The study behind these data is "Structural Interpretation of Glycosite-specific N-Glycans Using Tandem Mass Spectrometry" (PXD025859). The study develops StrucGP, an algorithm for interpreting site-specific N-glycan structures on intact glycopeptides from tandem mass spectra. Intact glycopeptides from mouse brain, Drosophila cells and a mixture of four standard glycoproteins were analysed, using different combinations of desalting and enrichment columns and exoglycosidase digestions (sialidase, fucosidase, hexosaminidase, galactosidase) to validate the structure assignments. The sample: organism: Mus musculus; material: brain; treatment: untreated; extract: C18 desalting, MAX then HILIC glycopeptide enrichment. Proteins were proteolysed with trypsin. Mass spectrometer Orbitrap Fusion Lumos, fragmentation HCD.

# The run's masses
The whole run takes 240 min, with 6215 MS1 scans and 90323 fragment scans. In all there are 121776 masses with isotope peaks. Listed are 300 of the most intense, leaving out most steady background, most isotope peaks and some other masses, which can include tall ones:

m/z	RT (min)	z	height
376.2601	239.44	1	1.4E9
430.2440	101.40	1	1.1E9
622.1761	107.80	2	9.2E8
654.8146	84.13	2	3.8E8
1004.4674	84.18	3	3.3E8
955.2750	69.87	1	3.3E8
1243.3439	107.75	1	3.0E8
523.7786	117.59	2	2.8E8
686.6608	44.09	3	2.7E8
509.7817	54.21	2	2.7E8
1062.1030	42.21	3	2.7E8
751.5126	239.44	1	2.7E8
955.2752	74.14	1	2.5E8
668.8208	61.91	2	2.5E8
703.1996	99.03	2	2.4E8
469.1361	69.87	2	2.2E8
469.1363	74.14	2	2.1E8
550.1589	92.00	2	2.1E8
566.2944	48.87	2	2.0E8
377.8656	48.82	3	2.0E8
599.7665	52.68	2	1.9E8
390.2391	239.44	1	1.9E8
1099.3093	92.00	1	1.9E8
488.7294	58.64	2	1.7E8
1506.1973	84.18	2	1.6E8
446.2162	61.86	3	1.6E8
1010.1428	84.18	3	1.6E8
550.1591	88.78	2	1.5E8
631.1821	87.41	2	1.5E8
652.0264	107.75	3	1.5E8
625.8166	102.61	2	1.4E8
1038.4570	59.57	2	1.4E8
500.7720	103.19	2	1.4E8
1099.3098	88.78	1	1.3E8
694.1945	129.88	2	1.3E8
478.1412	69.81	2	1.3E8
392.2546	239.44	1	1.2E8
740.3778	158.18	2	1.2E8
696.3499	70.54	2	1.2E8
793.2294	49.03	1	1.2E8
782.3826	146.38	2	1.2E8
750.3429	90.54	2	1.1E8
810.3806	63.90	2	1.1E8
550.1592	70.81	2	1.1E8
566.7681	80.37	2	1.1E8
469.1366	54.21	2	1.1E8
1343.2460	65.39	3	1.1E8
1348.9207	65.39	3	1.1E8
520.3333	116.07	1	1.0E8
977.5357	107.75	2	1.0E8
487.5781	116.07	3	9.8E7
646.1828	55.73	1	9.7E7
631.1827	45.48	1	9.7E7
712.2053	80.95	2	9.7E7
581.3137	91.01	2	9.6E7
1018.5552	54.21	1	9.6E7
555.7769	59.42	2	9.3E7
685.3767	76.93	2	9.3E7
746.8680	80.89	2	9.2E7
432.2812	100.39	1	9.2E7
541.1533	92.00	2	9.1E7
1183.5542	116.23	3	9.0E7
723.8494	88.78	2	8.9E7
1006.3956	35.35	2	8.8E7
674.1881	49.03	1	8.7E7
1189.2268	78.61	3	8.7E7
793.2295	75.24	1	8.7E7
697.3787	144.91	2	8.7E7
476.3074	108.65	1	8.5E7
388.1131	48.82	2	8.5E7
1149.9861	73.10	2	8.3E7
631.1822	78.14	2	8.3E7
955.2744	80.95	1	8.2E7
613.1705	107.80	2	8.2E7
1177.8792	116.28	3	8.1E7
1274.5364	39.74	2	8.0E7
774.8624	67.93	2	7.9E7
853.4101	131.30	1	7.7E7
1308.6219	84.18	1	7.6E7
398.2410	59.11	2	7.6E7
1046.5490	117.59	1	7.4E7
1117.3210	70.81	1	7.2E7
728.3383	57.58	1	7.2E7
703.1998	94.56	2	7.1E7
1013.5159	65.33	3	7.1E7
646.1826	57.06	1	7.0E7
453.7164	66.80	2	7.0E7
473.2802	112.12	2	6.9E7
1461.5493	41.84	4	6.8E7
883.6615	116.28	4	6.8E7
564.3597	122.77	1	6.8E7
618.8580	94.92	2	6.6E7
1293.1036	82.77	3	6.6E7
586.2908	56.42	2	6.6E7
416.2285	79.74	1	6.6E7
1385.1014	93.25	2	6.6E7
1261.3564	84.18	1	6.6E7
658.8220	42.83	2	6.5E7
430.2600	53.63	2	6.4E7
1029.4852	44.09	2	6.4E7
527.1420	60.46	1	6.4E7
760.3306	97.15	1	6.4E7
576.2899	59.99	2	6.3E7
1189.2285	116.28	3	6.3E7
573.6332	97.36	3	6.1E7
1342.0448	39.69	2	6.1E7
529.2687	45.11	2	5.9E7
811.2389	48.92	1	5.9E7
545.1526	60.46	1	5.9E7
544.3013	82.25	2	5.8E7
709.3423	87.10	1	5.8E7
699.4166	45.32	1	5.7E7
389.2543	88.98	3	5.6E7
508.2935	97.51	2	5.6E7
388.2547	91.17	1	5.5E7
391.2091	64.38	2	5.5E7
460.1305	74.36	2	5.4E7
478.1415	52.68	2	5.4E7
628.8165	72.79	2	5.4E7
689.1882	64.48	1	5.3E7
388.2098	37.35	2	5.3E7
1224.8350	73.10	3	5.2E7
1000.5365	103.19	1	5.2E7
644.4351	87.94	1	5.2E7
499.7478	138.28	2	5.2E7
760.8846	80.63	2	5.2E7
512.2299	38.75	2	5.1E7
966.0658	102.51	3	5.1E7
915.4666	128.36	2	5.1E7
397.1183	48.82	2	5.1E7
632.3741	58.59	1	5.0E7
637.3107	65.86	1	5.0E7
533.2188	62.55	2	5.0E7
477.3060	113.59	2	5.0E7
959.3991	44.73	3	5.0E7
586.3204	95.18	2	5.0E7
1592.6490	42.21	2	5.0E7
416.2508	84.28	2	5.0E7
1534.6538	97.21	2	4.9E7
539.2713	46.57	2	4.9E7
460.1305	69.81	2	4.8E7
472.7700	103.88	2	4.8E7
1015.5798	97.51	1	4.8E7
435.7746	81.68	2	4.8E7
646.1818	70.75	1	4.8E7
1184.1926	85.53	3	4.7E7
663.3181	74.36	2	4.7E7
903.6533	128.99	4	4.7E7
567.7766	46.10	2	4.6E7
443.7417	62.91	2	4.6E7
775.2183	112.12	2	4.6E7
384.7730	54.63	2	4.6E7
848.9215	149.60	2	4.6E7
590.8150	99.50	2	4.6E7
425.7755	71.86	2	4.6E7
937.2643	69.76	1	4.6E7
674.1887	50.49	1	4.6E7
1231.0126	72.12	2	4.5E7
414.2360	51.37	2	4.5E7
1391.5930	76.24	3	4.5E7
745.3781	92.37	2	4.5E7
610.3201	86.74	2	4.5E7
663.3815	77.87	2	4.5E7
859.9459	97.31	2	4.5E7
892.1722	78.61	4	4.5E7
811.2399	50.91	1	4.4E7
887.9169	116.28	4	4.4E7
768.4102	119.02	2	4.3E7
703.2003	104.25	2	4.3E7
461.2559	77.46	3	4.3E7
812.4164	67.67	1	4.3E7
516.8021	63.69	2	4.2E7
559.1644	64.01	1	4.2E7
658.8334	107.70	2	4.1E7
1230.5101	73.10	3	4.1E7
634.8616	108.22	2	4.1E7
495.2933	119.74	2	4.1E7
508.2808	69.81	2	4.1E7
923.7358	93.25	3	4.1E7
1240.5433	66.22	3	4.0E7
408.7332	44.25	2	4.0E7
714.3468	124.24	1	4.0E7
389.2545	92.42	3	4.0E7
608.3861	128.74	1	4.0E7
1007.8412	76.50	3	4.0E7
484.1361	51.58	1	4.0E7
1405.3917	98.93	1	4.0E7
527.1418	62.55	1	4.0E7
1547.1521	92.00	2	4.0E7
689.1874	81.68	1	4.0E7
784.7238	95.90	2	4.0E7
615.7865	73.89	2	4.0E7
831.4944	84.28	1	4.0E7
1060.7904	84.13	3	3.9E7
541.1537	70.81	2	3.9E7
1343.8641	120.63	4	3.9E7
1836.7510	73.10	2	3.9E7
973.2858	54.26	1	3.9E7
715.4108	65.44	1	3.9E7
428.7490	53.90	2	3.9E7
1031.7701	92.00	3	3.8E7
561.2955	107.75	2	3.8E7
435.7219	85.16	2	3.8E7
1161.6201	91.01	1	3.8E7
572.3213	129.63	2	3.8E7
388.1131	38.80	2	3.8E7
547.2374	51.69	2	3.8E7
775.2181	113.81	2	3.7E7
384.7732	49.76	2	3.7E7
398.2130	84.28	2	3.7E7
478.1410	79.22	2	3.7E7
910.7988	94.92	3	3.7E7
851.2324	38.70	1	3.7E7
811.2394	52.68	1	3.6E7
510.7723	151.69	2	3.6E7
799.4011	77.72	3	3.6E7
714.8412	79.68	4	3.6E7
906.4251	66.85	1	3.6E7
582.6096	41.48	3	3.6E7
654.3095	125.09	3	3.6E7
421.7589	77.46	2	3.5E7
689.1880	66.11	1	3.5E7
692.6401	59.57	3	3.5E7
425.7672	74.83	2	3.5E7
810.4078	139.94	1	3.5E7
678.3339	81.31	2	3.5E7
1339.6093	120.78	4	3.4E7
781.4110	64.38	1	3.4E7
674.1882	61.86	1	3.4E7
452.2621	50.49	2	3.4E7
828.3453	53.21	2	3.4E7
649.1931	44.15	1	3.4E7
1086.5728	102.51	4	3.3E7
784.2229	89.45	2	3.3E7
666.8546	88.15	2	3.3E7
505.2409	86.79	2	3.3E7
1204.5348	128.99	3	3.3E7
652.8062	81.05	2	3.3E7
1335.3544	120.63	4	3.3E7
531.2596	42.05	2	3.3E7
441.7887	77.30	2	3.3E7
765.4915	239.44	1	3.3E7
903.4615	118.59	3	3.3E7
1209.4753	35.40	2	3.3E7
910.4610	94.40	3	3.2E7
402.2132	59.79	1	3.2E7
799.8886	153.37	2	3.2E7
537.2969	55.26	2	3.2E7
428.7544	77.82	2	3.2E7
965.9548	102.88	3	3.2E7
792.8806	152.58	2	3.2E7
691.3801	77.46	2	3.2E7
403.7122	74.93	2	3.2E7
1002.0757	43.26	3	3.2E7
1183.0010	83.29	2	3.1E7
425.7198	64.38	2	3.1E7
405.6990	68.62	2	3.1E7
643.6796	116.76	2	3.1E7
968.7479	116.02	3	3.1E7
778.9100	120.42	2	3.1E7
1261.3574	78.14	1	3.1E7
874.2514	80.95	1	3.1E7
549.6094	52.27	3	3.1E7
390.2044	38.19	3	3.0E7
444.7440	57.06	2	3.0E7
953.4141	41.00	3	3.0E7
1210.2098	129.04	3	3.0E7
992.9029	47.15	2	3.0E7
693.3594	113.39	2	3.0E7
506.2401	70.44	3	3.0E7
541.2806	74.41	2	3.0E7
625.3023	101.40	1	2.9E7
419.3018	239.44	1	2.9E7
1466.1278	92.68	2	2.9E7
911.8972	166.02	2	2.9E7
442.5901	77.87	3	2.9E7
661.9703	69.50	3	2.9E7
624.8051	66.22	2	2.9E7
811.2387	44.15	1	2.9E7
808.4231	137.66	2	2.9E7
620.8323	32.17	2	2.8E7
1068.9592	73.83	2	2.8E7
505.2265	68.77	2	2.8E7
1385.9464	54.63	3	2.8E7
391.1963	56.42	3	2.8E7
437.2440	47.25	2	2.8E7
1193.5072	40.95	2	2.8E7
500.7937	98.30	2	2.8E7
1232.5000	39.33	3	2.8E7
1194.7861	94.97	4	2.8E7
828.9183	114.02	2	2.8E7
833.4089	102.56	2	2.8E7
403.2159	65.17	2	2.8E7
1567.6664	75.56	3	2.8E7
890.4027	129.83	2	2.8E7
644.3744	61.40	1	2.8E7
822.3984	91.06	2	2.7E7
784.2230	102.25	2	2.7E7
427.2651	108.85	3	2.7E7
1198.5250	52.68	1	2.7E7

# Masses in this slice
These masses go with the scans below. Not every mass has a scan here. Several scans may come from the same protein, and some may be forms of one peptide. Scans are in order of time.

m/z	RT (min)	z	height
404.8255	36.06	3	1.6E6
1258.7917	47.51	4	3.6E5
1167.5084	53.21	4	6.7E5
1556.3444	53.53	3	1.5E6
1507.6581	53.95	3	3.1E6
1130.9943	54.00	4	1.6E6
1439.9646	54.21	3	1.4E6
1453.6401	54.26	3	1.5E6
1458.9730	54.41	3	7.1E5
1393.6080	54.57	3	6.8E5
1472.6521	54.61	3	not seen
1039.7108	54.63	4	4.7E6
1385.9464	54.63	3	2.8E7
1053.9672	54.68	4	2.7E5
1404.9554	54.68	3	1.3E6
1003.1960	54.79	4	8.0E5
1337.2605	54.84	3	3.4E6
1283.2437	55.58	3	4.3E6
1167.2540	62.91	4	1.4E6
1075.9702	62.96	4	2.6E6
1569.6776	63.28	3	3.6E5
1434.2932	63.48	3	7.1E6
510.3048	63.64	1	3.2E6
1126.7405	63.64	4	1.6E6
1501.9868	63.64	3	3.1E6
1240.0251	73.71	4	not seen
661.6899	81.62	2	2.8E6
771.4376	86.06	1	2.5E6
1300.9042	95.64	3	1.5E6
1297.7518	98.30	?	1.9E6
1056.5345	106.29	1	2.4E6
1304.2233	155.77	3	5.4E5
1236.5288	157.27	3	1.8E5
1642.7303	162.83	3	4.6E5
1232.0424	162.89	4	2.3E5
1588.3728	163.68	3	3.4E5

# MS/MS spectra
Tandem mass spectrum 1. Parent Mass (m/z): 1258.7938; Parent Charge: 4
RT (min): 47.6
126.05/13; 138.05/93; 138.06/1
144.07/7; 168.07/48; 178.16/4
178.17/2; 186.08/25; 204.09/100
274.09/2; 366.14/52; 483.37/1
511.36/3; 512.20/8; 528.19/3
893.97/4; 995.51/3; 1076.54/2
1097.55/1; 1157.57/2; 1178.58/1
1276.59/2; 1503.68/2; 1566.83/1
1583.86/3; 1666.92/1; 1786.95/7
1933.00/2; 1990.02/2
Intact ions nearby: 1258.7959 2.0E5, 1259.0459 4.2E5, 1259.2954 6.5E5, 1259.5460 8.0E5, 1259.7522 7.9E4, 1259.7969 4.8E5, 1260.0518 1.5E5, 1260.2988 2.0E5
Fragment matches: no assignments
Peptide: unidentified

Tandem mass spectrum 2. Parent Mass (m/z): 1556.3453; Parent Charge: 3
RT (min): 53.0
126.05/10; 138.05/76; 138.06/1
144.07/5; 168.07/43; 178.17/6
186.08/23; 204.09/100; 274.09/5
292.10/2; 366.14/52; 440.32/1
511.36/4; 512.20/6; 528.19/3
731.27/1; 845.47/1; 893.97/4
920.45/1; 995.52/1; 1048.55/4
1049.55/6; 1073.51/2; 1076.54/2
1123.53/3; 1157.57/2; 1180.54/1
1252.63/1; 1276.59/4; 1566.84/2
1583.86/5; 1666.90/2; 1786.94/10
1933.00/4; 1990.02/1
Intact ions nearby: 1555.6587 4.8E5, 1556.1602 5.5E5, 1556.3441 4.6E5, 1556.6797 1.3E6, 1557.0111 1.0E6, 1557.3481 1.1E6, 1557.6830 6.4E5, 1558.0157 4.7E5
Fragment matches: no assignments
Peptide: unidentified

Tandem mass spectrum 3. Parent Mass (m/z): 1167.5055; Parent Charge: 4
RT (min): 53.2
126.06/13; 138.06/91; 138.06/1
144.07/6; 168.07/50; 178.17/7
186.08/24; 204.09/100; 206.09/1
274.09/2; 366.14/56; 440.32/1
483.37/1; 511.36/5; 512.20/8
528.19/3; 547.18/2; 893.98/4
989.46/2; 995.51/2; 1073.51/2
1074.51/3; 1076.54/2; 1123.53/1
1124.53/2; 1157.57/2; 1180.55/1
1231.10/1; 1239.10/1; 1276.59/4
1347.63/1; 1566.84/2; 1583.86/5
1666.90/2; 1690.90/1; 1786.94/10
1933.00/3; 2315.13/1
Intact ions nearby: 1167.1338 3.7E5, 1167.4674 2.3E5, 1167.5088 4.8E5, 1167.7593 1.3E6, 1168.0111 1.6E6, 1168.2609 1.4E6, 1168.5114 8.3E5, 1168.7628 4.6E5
Fragment matches: no assignments
Peptide: no confident match

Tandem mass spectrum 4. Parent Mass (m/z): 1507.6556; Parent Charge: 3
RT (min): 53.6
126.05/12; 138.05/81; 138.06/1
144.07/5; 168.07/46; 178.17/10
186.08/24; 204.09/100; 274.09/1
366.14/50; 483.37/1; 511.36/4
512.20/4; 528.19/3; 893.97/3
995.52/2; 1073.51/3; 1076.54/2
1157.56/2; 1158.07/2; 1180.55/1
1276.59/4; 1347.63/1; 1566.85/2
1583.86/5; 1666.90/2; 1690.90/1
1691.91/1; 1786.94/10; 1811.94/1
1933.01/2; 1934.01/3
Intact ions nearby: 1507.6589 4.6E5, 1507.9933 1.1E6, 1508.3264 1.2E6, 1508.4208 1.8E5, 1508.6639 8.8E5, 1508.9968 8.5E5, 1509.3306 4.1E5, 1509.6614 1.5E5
Fragment matches: no assignments
Peptide: no reliable match

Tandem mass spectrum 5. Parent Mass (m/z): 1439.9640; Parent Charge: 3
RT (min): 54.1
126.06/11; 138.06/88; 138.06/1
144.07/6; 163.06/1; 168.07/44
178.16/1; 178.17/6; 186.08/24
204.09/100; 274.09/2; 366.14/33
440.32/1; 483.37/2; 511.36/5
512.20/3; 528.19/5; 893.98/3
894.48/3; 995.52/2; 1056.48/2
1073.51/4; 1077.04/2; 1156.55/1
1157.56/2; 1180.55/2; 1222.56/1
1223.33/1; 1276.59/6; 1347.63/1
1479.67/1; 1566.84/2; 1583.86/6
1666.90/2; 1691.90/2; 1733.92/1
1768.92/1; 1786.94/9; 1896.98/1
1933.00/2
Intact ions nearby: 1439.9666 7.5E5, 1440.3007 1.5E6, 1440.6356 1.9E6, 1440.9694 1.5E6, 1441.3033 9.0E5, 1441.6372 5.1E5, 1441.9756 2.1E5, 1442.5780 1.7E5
Fragment matches: no assignments
Peptide: none found

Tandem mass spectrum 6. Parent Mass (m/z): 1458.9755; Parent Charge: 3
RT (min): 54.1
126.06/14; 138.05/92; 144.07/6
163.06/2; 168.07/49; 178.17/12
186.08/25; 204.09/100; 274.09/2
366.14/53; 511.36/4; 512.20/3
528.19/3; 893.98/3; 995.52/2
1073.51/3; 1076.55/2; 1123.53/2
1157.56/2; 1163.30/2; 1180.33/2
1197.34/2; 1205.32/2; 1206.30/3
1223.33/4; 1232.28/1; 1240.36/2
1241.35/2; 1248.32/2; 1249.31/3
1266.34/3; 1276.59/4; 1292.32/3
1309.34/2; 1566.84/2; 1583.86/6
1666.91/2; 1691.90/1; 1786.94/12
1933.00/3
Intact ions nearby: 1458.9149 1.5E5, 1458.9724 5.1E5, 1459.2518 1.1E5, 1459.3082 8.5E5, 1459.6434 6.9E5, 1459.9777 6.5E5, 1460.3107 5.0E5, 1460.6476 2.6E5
Fragment matches: no assignments
Peptide: none found

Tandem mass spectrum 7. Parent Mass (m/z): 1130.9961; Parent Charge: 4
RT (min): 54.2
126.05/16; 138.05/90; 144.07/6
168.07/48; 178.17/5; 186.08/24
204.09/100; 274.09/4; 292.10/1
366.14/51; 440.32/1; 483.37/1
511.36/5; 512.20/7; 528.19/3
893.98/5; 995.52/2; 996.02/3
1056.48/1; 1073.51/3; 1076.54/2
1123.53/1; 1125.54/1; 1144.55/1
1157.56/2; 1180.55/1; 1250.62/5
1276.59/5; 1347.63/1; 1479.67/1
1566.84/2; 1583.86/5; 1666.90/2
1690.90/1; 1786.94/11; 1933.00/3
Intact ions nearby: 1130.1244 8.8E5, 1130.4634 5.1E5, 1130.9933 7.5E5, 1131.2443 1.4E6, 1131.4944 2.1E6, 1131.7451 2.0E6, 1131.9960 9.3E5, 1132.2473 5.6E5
Fragment matches: no assignments
Peptide: unknown

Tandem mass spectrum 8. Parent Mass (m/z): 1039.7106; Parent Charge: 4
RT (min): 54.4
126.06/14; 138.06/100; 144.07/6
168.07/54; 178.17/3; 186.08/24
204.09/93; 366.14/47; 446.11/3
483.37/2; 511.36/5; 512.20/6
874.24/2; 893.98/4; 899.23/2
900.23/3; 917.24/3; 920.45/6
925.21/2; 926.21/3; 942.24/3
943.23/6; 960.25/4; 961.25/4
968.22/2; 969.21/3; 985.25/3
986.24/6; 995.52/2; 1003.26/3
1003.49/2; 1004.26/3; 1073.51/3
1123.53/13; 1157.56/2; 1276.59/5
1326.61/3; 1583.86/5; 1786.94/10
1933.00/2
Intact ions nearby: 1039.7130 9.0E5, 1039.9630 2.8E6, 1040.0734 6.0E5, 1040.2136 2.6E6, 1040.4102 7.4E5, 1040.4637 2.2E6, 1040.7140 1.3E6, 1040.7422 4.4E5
Fragment matches: no assignments
Peptide: no confident match

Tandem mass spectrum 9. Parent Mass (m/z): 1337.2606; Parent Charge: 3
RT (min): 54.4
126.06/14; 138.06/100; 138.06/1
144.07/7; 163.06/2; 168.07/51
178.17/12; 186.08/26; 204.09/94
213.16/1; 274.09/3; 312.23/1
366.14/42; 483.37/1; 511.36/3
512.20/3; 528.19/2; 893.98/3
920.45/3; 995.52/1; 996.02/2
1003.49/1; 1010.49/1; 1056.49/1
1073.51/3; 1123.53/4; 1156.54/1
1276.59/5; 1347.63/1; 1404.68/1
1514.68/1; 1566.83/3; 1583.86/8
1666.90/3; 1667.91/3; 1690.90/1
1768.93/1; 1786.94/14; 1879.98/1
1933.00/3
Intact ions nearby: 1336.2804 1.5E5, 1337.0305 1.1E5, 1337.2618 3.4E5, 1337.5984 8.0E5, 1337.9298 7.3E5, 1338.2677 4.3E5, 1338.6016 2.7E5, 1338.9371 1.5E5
Fragment matches: no assignments
Peptide: unknown

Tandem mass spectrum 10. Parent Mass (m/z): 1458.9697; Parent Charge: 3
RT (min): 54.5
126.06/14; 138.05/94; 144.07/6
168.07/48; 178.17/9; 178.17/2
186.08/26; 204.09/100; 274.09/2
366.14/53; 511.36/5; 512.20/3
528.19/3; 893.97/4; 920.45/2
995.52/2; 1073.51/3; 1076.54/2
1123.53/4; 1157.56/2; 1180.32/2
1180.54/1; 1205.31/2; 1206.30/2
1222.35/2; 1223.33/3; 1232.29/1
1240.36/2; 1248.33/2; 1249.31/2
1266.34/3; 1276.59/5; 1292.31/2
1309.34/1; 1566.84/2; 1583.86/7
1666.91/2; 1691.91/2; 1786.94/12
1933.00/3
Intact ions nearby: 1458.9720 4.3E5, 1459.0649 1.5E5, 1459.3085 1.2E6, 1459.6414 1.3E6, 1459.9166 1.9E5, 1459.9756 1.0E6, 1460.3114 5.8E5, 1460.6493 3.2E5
Fragment matches: no assignments
Peptide: no peptide assigned

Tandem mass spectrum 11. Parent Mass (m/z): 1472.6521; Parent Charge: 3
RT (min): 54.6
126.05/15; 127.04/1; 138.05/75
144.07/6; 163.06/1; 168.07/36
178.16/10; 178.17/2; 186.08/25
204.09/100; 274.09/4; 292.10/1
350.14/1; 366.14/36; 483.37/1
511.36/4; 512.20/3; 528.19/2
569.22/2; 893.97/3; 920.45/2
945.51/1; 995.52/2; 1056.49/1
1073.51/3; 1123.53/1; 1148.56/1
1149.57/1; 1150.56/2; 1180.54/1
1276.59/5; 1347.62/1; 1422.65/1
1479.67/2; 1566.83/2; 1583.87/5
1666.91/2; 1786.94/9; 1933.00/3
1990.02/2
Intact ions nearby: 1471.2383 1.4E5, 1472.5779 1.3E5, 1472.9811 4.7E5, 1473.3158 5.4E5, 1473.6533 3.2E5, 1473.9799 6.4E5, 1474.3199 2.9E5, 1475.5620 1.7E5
Fragment matches: no assignments
Peptide: no peptide assigned

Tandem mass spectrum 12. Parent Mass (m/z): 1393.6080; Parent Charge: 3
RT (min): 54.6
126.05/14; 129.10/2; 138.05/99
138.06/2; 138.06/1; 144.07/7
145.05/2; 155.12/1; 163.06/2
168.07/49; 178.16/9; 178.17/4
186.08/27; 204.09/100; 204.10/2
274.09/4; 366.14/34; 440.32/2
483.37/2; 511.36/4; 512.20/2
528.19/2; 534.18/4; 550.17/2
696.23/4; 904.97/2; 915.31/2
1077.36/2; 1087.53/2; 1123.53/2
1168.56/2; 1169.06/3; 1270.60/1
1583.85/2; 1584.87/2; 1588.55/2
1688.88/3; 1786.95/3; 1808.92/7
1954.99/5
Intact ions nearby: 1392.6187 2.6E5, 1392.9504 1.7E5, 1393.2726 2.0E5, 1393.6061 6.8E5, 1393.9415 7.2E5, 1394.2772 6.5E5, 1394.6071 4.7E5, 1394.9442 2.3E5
Fragment matches: no assignments
Peptide: none found

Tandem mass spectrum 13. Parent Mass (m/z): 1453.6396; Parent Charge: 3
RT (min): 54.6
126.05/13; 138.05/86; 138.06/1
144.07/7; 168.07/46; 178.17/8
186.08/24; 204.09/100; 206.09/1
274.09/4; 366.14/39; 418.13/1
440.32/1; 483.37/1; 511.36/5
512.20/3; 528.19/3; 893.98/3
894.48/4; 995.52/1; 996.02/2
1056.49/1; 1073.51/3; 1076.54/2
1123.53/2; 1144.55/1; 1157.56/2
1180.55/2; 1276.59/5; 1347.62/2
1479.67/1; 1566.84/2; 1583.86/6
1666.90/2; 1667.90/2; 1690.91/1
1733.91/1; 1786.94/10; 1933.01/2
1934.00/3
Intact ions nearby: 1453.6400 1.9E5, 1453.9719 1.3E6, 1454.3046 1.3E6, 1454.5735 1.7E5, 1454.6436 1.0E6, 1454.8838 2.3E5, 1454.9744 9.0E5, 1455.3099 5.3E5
Fragment matches: no assignments
Peptide: no reliable match

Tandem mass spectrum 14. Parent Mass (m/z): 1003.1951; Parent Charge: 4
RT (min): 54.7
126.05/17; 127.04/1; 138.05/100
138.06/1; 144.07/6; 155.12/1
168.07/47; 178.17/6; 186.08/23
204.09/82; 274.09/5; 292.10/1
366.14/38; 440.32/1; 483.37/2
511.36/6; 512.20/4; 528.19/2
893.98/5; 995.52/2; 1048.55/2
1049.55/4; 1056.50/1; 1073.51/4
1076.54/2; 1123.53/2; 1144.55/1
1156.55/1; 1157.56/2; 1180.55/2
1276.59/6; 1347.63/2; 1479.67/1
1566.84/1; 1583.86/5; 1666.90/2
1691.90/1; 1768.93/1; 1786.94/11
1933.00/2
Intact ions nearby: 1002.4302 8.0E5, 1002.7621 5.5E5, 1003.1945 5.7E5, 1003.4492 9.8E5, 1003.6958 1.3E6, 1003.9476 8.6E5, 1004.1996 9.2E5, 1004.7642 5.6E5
Fragment matches: no assignments
Peptide: no confident match

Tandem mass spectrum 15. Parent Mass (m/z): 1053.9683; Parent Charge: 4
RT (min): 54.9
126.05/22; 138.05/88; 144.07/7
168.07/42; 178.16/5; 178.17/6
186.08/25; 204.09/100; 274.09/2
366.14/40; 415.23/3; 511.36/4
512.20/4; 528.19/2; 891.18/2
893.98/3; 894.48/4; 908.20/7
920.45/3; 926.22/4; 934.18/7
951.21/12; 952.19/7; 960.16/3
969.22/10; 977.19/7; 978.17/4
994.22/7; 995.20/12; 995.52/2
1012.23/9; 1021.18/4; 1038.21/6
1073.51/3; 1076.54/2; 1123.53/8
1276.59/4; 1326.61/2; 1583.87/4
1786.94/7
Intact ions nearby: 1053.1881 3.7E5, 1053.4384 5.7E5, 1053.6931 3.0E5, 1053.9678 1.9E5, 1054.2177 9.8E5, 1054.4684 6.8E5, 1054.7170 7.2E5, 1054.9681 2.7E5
Fragment matches: no assignments
Peptide: unknown

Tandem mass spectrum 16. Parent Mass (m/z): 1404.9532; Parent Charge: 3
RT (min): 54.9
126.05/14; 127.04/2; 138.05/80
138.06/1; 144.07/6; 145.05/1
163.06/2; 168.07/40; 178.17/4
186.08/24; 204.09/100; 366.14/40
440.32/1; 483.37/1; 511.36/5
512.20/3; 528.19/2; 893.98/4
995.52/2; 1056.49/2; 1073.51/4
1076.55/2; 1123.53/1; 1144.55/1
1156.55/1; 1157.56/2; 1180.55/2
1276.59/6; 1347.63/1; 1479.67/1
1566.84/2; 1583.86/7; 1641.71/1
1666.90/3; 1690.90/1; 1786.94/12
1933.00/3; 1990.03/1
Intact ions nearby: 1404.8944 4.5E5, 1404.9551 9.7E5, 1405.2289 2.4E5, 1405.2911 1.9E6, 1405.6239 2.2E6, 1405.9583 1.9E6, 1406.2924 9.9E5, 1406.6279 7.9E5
Fragment matches: no assignments
Peptide: no reliable match

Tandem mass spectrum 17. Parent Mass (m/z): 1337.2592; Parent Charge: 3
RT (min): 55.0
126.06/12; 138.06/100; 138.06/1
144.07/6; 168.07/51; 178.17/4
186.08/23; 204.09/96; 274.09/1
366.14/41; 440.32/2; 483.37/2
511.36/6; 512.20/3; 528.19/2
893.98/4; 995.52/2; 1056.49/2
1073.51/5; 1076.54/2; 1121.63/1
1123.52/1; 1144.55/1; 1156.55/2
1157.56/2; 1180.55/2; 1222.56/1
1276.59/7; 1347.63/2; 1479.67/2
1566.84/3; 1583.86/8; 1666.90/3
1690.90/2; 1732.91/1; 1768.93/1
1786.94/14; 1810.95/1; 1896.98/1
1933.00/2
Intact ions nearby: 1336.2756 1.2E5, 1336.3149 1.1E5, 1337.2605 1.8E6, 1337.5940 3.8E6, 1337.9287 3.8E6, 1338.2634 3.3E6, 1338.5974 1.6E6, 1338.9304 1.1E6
Fragment matches:
1073.51 y10
1144.55 y11
440.32 b4
511.36 b5
1121.63 b11
1056.49 y10-NH3
483.37 a5
138.06 HexNAc fragment
144.07 HexNAc fragment
168.07 HexNAc-2H2O
186.08 HexNAc-H2O
204.09 HexNAc
366.14 HexHexNAc
512.20 HexHexNAcFuc
528.19 Hex2HexNAc
893.98 Y1++
995.52 Y2++
1076.54 Y3++
1157.56 Y4++
1583.86 Y0
1786.94 Y1
1933.00 Y1+Fuc
Peptide: KVLVAPPSEEANTTK carrying about 2426 Da of N-glycan of unsettled composition
Estimated probability: 90%

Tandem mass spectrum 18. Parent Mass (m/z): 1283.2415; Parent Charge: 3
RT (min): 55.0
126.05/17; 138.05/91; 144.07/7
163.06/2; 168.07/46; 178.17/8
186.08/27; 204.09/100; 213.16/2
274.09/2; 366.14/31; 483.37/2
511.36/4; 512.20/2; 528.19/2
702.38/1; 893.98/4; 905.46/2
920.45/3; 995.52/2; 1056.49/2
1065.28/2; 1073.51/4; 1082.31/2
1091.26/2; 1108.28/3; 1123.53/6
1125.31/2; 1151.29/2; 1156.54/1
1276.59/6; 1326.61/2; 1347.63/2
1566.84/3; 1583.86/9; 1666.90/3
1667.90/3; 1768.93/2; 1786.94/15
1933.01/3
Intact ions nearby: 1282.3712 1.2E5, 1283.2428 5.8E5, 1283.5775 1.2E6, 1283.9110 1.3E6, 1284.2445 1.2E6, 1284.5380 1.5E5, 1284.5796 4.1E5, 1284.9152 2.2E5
Fragment matches: no assignments
Peptide: not identified

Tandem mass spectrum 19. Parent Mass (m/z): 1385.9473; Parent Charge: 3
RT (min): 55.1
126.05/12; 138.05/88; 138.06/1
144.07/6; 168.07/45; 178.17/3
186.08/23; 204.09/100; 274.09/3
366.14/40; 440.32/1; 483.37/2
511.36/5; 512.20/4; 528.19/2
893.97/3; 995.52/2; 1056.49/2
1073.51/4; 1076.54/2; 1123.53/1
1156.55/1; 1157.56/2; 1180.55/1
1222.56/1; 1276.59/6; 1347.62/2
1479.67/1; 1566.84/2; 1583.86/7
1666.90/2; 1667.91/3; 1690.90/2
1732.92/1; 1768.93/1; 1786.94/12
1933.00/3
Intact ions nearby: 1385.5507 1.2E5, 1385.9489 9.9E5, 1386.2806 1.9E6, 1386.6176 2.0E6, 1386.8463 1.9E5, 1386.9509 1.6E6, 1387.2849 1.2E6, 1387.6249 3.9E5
Fragment matches: no assignments
Peptide: none found

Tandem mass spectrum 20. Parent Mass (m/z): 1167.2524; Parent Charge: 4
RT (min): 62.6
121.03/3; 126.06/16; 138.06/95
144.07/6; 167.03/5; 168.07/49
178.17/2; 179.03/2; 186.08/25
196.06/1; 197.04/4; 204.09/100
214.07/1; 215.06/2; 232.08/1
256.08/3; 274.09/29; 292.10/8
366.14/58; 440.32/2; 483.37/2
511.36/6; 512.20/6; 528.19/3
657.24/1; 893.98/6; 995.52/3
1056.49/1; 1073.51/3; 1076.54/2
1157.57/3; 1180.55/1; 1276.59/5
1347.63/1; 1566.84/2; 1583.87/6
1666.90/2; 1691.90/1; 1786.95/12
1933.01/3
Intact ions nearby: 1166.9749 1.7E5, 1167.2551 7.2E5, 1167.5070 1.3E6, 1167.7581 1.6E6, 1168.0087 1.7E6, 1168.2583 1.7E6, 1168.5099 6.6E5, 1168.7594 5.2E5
Fragment matches: no assignments
Peptide: no confident match

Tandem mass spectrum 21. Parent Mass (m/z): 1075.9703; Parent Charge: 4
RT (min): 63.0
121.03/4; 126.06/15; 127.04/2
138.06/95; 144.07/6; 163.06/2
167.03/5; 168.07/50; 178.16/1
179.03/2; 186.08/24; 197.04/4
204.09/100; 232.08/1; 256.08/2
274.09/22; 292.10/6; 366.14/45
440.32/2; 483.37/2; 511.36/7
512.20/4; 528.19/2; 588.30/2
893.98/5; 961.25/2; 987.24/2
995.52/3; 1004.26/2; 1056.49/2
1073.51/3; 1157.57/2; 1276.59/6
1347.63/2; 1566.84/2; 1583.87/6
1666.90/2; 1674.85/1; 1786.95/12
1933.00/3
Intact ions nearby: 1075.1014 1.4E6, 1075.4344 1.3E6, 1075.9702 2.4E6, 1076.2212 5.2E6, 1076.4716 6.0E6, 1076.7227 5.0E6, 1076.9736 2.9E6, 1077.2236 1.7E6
Fragment matches: no assignments
Peptide: unassigned

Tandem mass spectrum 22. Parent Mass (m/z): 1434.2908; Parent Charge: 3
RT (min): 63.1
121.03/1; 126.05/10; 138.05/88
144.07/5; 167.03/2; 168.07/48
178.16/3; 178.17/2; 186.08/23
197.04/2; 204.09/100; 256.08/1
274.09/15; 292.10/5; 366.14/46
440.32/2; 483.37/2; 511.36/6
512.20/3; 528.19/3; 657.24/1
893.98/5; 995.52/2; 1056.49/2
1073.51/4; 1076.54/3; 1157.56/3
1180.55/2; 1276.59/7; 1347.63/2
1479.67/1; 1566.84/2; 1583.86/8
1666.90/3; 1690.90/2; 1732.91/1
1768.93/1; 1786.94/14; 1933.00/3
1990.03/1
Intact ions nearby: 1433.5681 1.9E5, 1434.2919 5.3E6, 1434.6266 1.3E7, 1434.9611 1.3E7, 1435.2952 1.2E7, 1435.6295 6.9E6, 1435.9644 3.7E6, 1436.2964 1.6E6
Fragment matches: no assignments
Peptide: none found

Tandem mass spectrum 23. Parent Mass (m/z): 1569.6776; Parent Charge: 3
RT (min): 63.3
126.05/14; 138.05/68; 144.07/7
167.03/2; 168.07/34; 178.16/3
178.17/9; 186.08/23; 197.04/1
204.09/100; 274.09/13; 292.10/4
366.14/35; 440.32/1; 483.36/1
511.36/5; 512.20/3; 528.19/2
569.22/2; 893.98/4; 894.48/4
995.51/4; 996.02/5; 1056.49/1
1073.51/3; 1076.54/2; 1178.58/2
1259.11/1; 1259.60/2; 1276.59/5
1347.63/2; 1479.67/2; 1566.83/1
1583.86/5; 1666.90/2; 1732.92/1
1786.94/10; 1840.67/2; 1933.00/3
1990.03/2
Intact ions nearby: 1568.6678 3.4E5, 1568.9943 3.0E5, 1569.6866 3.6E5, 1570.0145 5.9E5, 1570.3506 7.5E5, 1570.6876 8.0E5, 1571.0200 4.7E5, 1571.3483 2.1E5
Fragment matches: no assignments
Peptide: no reliable match

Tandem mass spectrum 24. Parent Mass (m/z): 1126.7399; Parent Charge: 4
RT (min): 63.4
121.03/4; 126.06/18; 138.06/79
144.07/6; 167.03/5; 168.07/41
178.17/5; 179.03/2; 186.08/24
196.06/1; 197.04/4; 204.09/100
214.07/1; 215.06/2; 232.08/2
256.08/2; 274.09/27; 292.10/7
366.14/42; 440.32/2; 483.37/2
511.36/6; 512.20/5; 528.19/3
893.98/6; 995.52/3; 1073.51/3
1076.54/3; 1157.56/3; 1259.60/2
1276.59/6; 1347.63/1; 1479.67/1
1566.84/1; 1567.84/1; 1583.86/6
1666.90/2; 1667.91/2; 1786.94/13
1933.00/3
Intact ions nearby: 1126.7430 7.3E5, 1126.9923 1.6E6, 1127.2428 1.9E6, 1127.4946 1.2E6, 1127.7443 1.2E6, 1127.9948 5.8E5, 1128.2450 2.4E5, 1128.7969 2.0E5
Fragment matches: no assignments
Peptide: no confident match

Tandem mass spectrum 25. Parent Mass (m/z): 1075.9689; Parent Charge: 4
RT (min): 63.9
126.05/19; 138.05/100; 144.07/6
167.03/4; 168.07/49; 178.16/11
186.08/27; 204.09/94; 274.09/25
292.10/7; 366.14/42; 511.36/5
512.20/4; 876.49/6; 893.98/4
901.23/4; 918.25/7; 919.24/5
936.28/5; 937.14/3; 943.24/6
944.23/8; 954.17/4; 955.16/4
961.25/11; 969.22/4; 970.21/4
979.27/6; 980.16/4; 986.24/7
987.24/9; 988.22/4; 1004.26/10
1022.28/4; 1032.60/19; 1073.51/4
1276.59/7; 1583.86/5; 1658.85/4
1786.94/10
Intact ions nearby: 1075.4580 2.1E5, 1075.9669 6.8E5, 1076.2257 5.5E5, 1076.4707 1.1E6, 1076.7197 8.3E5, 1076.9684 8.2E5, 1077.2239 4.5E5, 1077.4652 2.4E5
Fragment matches: no assignments
Peptide: none found

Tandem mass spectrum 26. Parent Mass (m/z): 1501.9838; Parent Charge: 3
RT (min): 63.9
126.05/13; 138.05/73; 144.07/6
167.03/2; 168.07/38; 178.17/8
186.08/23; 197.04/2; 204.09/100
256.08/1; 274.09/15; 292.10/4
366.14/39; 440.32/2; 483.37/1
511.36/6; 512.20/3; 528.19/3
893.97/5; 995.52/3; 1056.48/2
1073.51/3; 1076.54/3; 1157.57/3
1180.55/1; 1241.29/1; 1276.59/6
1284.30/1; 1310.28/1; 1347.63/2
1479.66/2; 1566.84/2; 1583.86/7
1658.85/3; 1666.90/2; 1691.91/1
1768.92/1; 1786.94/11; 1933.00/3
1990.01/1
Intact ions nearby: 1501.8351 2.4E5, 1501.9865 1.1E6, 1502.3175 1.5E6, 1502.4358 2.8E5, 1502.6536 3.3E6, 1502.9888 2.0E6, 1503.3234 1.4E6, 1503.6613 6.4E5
Fragment matches: no assignments
Peptide: not identified

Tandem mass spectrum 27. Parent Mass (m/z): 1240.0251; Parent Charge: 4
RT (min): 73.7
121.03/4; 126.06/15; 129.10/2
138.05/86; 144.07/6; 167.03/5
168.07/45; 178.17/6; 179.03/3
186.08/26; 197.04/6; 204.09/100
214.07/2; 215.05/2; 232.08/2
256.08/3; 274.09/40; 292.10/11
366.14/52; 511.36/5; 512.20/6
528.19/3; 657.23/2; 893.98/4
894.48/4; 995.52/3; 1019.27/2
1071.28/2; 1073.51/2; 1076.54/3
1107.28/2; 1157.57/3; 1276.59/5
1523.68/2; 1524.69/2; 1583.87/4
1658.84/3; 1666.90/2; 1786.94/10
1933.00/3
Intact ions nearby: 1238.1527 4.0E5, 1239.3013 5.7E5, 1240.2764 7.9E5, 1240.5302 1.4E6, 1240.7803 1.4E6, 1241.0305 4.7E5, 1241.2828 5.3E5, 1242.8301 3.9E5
Fragment matches: no assignments
Peptide: no confident match

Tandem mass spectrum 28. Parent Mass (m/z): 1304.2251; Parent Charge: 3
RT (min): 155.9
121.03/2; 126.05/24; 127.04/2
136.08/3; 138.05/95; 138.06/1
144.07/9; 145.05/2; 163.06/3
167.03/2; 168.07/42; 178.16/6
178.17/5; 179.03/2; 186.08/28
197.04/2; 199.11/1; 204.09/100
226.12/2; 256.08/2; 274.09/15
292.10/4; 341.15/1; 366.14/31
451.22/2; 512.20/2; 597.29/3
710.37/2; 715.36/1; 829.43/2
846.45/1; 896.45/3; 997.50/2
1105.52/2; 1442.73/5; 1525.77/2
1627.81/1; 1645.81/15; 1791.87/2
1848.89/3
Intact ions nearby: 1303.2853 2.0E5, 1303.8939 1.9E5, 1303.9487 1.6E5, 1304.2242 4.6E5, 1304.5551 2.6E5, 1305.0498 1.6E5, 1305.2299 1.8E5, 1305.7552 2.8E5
Fragment matches:
597.29 y5
710.37 y6
896.45 y7
997.50 y8
846.45 b7
715.36 b6-H2O
829.43 b7-NH3
138.05 HexNAc fragment
144.07 HexNAc fragment
168.07 HexNAc-2H2O
186.08 HexNAc-H2O
204.09 HexNAc
366.14 HexHexNAc
512.20 HexHexNAcFuc
1442.73 Y0
1645.81 Y1
1791.87 Y1+Fuc
1848.89 Y2
Peptide: AFNLTWISTDFK with an N-glycan of about 2467 Da, composition not settled, taking the precursor as the M+1 isotope peak
Estimated probability: 90%

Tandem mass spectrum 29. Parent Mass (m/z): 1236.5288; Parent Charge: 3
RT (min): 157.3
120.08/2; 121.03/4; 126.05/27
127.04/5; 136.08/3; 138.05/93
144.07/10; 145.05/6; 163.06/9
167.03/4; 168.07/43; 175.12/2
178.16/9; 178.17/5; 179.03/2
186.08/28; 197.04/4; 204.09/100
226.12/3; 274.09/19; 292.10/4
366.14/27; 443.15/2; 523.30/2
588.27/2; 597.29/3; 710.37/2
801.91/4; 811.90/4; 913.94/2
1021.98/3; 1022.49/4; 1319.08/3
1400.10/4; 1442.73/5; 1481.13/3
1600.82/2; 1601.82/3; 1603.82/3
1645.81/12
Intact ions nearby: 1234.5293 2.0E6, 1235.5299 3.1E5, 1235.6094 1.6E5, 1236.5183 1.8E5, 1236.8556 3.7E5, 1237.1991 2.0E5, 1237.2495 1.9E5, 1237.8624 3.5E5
Fragment matches: no assignments
Peptide: none found

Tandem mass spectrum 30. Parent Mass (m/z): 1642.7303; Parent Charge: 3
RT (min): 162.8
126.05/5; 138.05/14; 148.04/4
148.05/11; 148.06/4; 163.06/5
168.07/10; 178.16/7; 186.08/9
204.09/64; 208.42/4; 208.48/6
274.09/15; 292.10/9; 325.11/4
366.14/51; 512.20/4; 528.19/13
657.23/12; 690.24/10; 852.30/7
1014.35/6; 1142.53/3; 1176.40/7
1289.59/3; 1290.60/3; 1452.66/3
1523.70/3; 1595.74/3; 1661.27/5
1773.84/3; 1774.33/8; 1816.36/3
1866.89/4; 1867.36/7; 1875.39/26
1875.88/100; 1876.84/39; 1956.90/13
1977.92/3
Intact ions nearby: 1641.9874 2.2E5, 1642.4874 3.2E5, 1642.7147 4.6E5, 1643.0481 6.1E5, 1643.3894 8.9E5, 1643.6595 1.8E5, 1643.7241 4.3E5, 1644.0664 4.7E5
Fragment matches: no assignments
Peptide: no reliable match

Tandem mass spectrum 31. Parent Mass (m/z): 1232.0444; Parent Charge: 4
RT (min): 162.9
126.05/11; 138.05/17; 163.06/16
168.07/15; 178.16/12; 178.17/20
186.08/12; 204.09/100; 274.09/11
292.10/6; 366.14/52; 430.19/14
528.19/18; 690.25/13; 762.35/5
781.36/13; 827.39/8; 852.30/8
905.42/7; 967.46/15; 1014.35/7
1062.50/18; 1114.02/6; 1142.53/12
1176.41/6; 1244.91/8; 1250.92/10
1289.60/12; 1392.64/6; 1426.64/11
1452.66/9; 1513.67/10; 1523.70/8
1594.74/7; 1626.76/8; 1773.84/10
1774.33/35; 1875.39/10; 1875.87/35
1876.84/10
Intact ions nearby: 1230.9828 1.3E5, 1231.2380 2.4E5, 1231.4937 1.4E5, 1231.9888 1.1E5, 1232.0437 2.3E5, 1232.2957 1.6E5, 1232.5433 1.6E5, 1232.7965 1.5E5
Fragment matches: no assignments
Peptide: unknown

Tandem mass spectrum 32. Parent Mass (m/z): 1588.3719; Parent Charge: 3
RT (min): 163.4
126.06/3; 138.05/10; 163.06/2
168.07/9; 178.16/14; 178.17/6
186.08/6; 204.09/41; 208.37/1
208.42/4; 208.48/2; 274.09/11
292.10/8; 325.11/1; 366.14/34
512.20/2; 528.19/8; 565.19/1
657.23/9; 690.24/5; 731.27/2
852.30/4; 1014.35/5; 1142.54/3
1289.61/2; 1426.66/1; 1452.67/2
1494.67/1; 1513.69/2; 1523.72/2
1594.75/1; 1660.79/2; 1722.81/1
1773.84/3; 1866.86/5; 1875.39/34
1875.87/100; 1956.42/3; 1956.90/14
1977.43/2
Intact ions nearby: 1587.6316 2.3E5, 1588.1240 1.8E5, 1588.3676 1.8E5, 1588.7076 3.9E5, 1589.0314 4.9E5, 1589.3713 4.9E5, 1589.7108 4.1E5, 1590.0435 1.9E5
Fragment matches: no assignments
Peptide: no confident match

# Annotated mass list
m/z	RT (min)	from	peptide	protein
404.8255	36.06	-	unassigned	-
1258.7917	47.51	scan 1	unassigned	-
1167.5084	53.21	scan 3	unassigned	-
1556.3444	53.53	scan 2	unassigned	-
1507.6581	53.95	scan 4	unassigned	-
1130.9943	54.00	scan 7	unassigned	-
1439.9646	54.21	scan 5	unassigned	-
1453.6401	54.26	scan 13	unassigned	-
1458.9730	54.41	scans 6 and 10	unassigned	-
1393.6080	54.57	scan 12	unassigned	-
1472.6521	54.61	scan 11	unassigned	-
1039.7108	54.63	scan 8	unassigned	-
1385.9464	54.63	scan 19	unassigned	-
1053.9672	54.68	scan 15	unassigned	-
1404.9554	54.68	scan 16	unassigned	-
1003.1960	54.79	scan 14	unassigned	-
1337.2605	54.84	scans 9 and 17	KVLVAPPSEEANTTK carrying about 2426 Da of N-glycan of unsettled composition	Slc1a2
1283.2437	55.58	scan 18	unassigned	-
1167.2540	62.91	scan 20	unassigned	-
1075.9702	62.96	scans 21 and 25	unassigned	-
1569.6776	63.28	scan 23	unassigned	-
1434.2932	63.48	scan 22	unassigned	-
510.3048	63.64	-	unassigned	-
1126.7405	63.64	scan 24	unassigned	-
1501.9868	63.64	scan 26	unassigned	-
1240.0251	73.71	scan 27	unassigned	-
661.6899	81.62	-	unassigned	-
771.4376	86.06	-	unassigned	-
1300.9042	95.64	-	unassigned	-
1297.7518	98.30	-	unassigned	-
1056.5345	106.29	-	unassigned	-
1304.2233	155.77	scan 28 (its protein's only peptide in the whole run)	AFNLTWISTDFK, glycosylated (about 2467 Da of glycan, composition uncertain), taking the precursor as the M+1 isotope peak	F3 (rests on one peptide)
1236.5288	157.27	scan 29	unassigned	-
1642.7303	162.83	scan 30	unassigned	-
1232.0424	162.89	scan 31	unassigned	-
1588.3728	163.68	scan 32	unassigned	-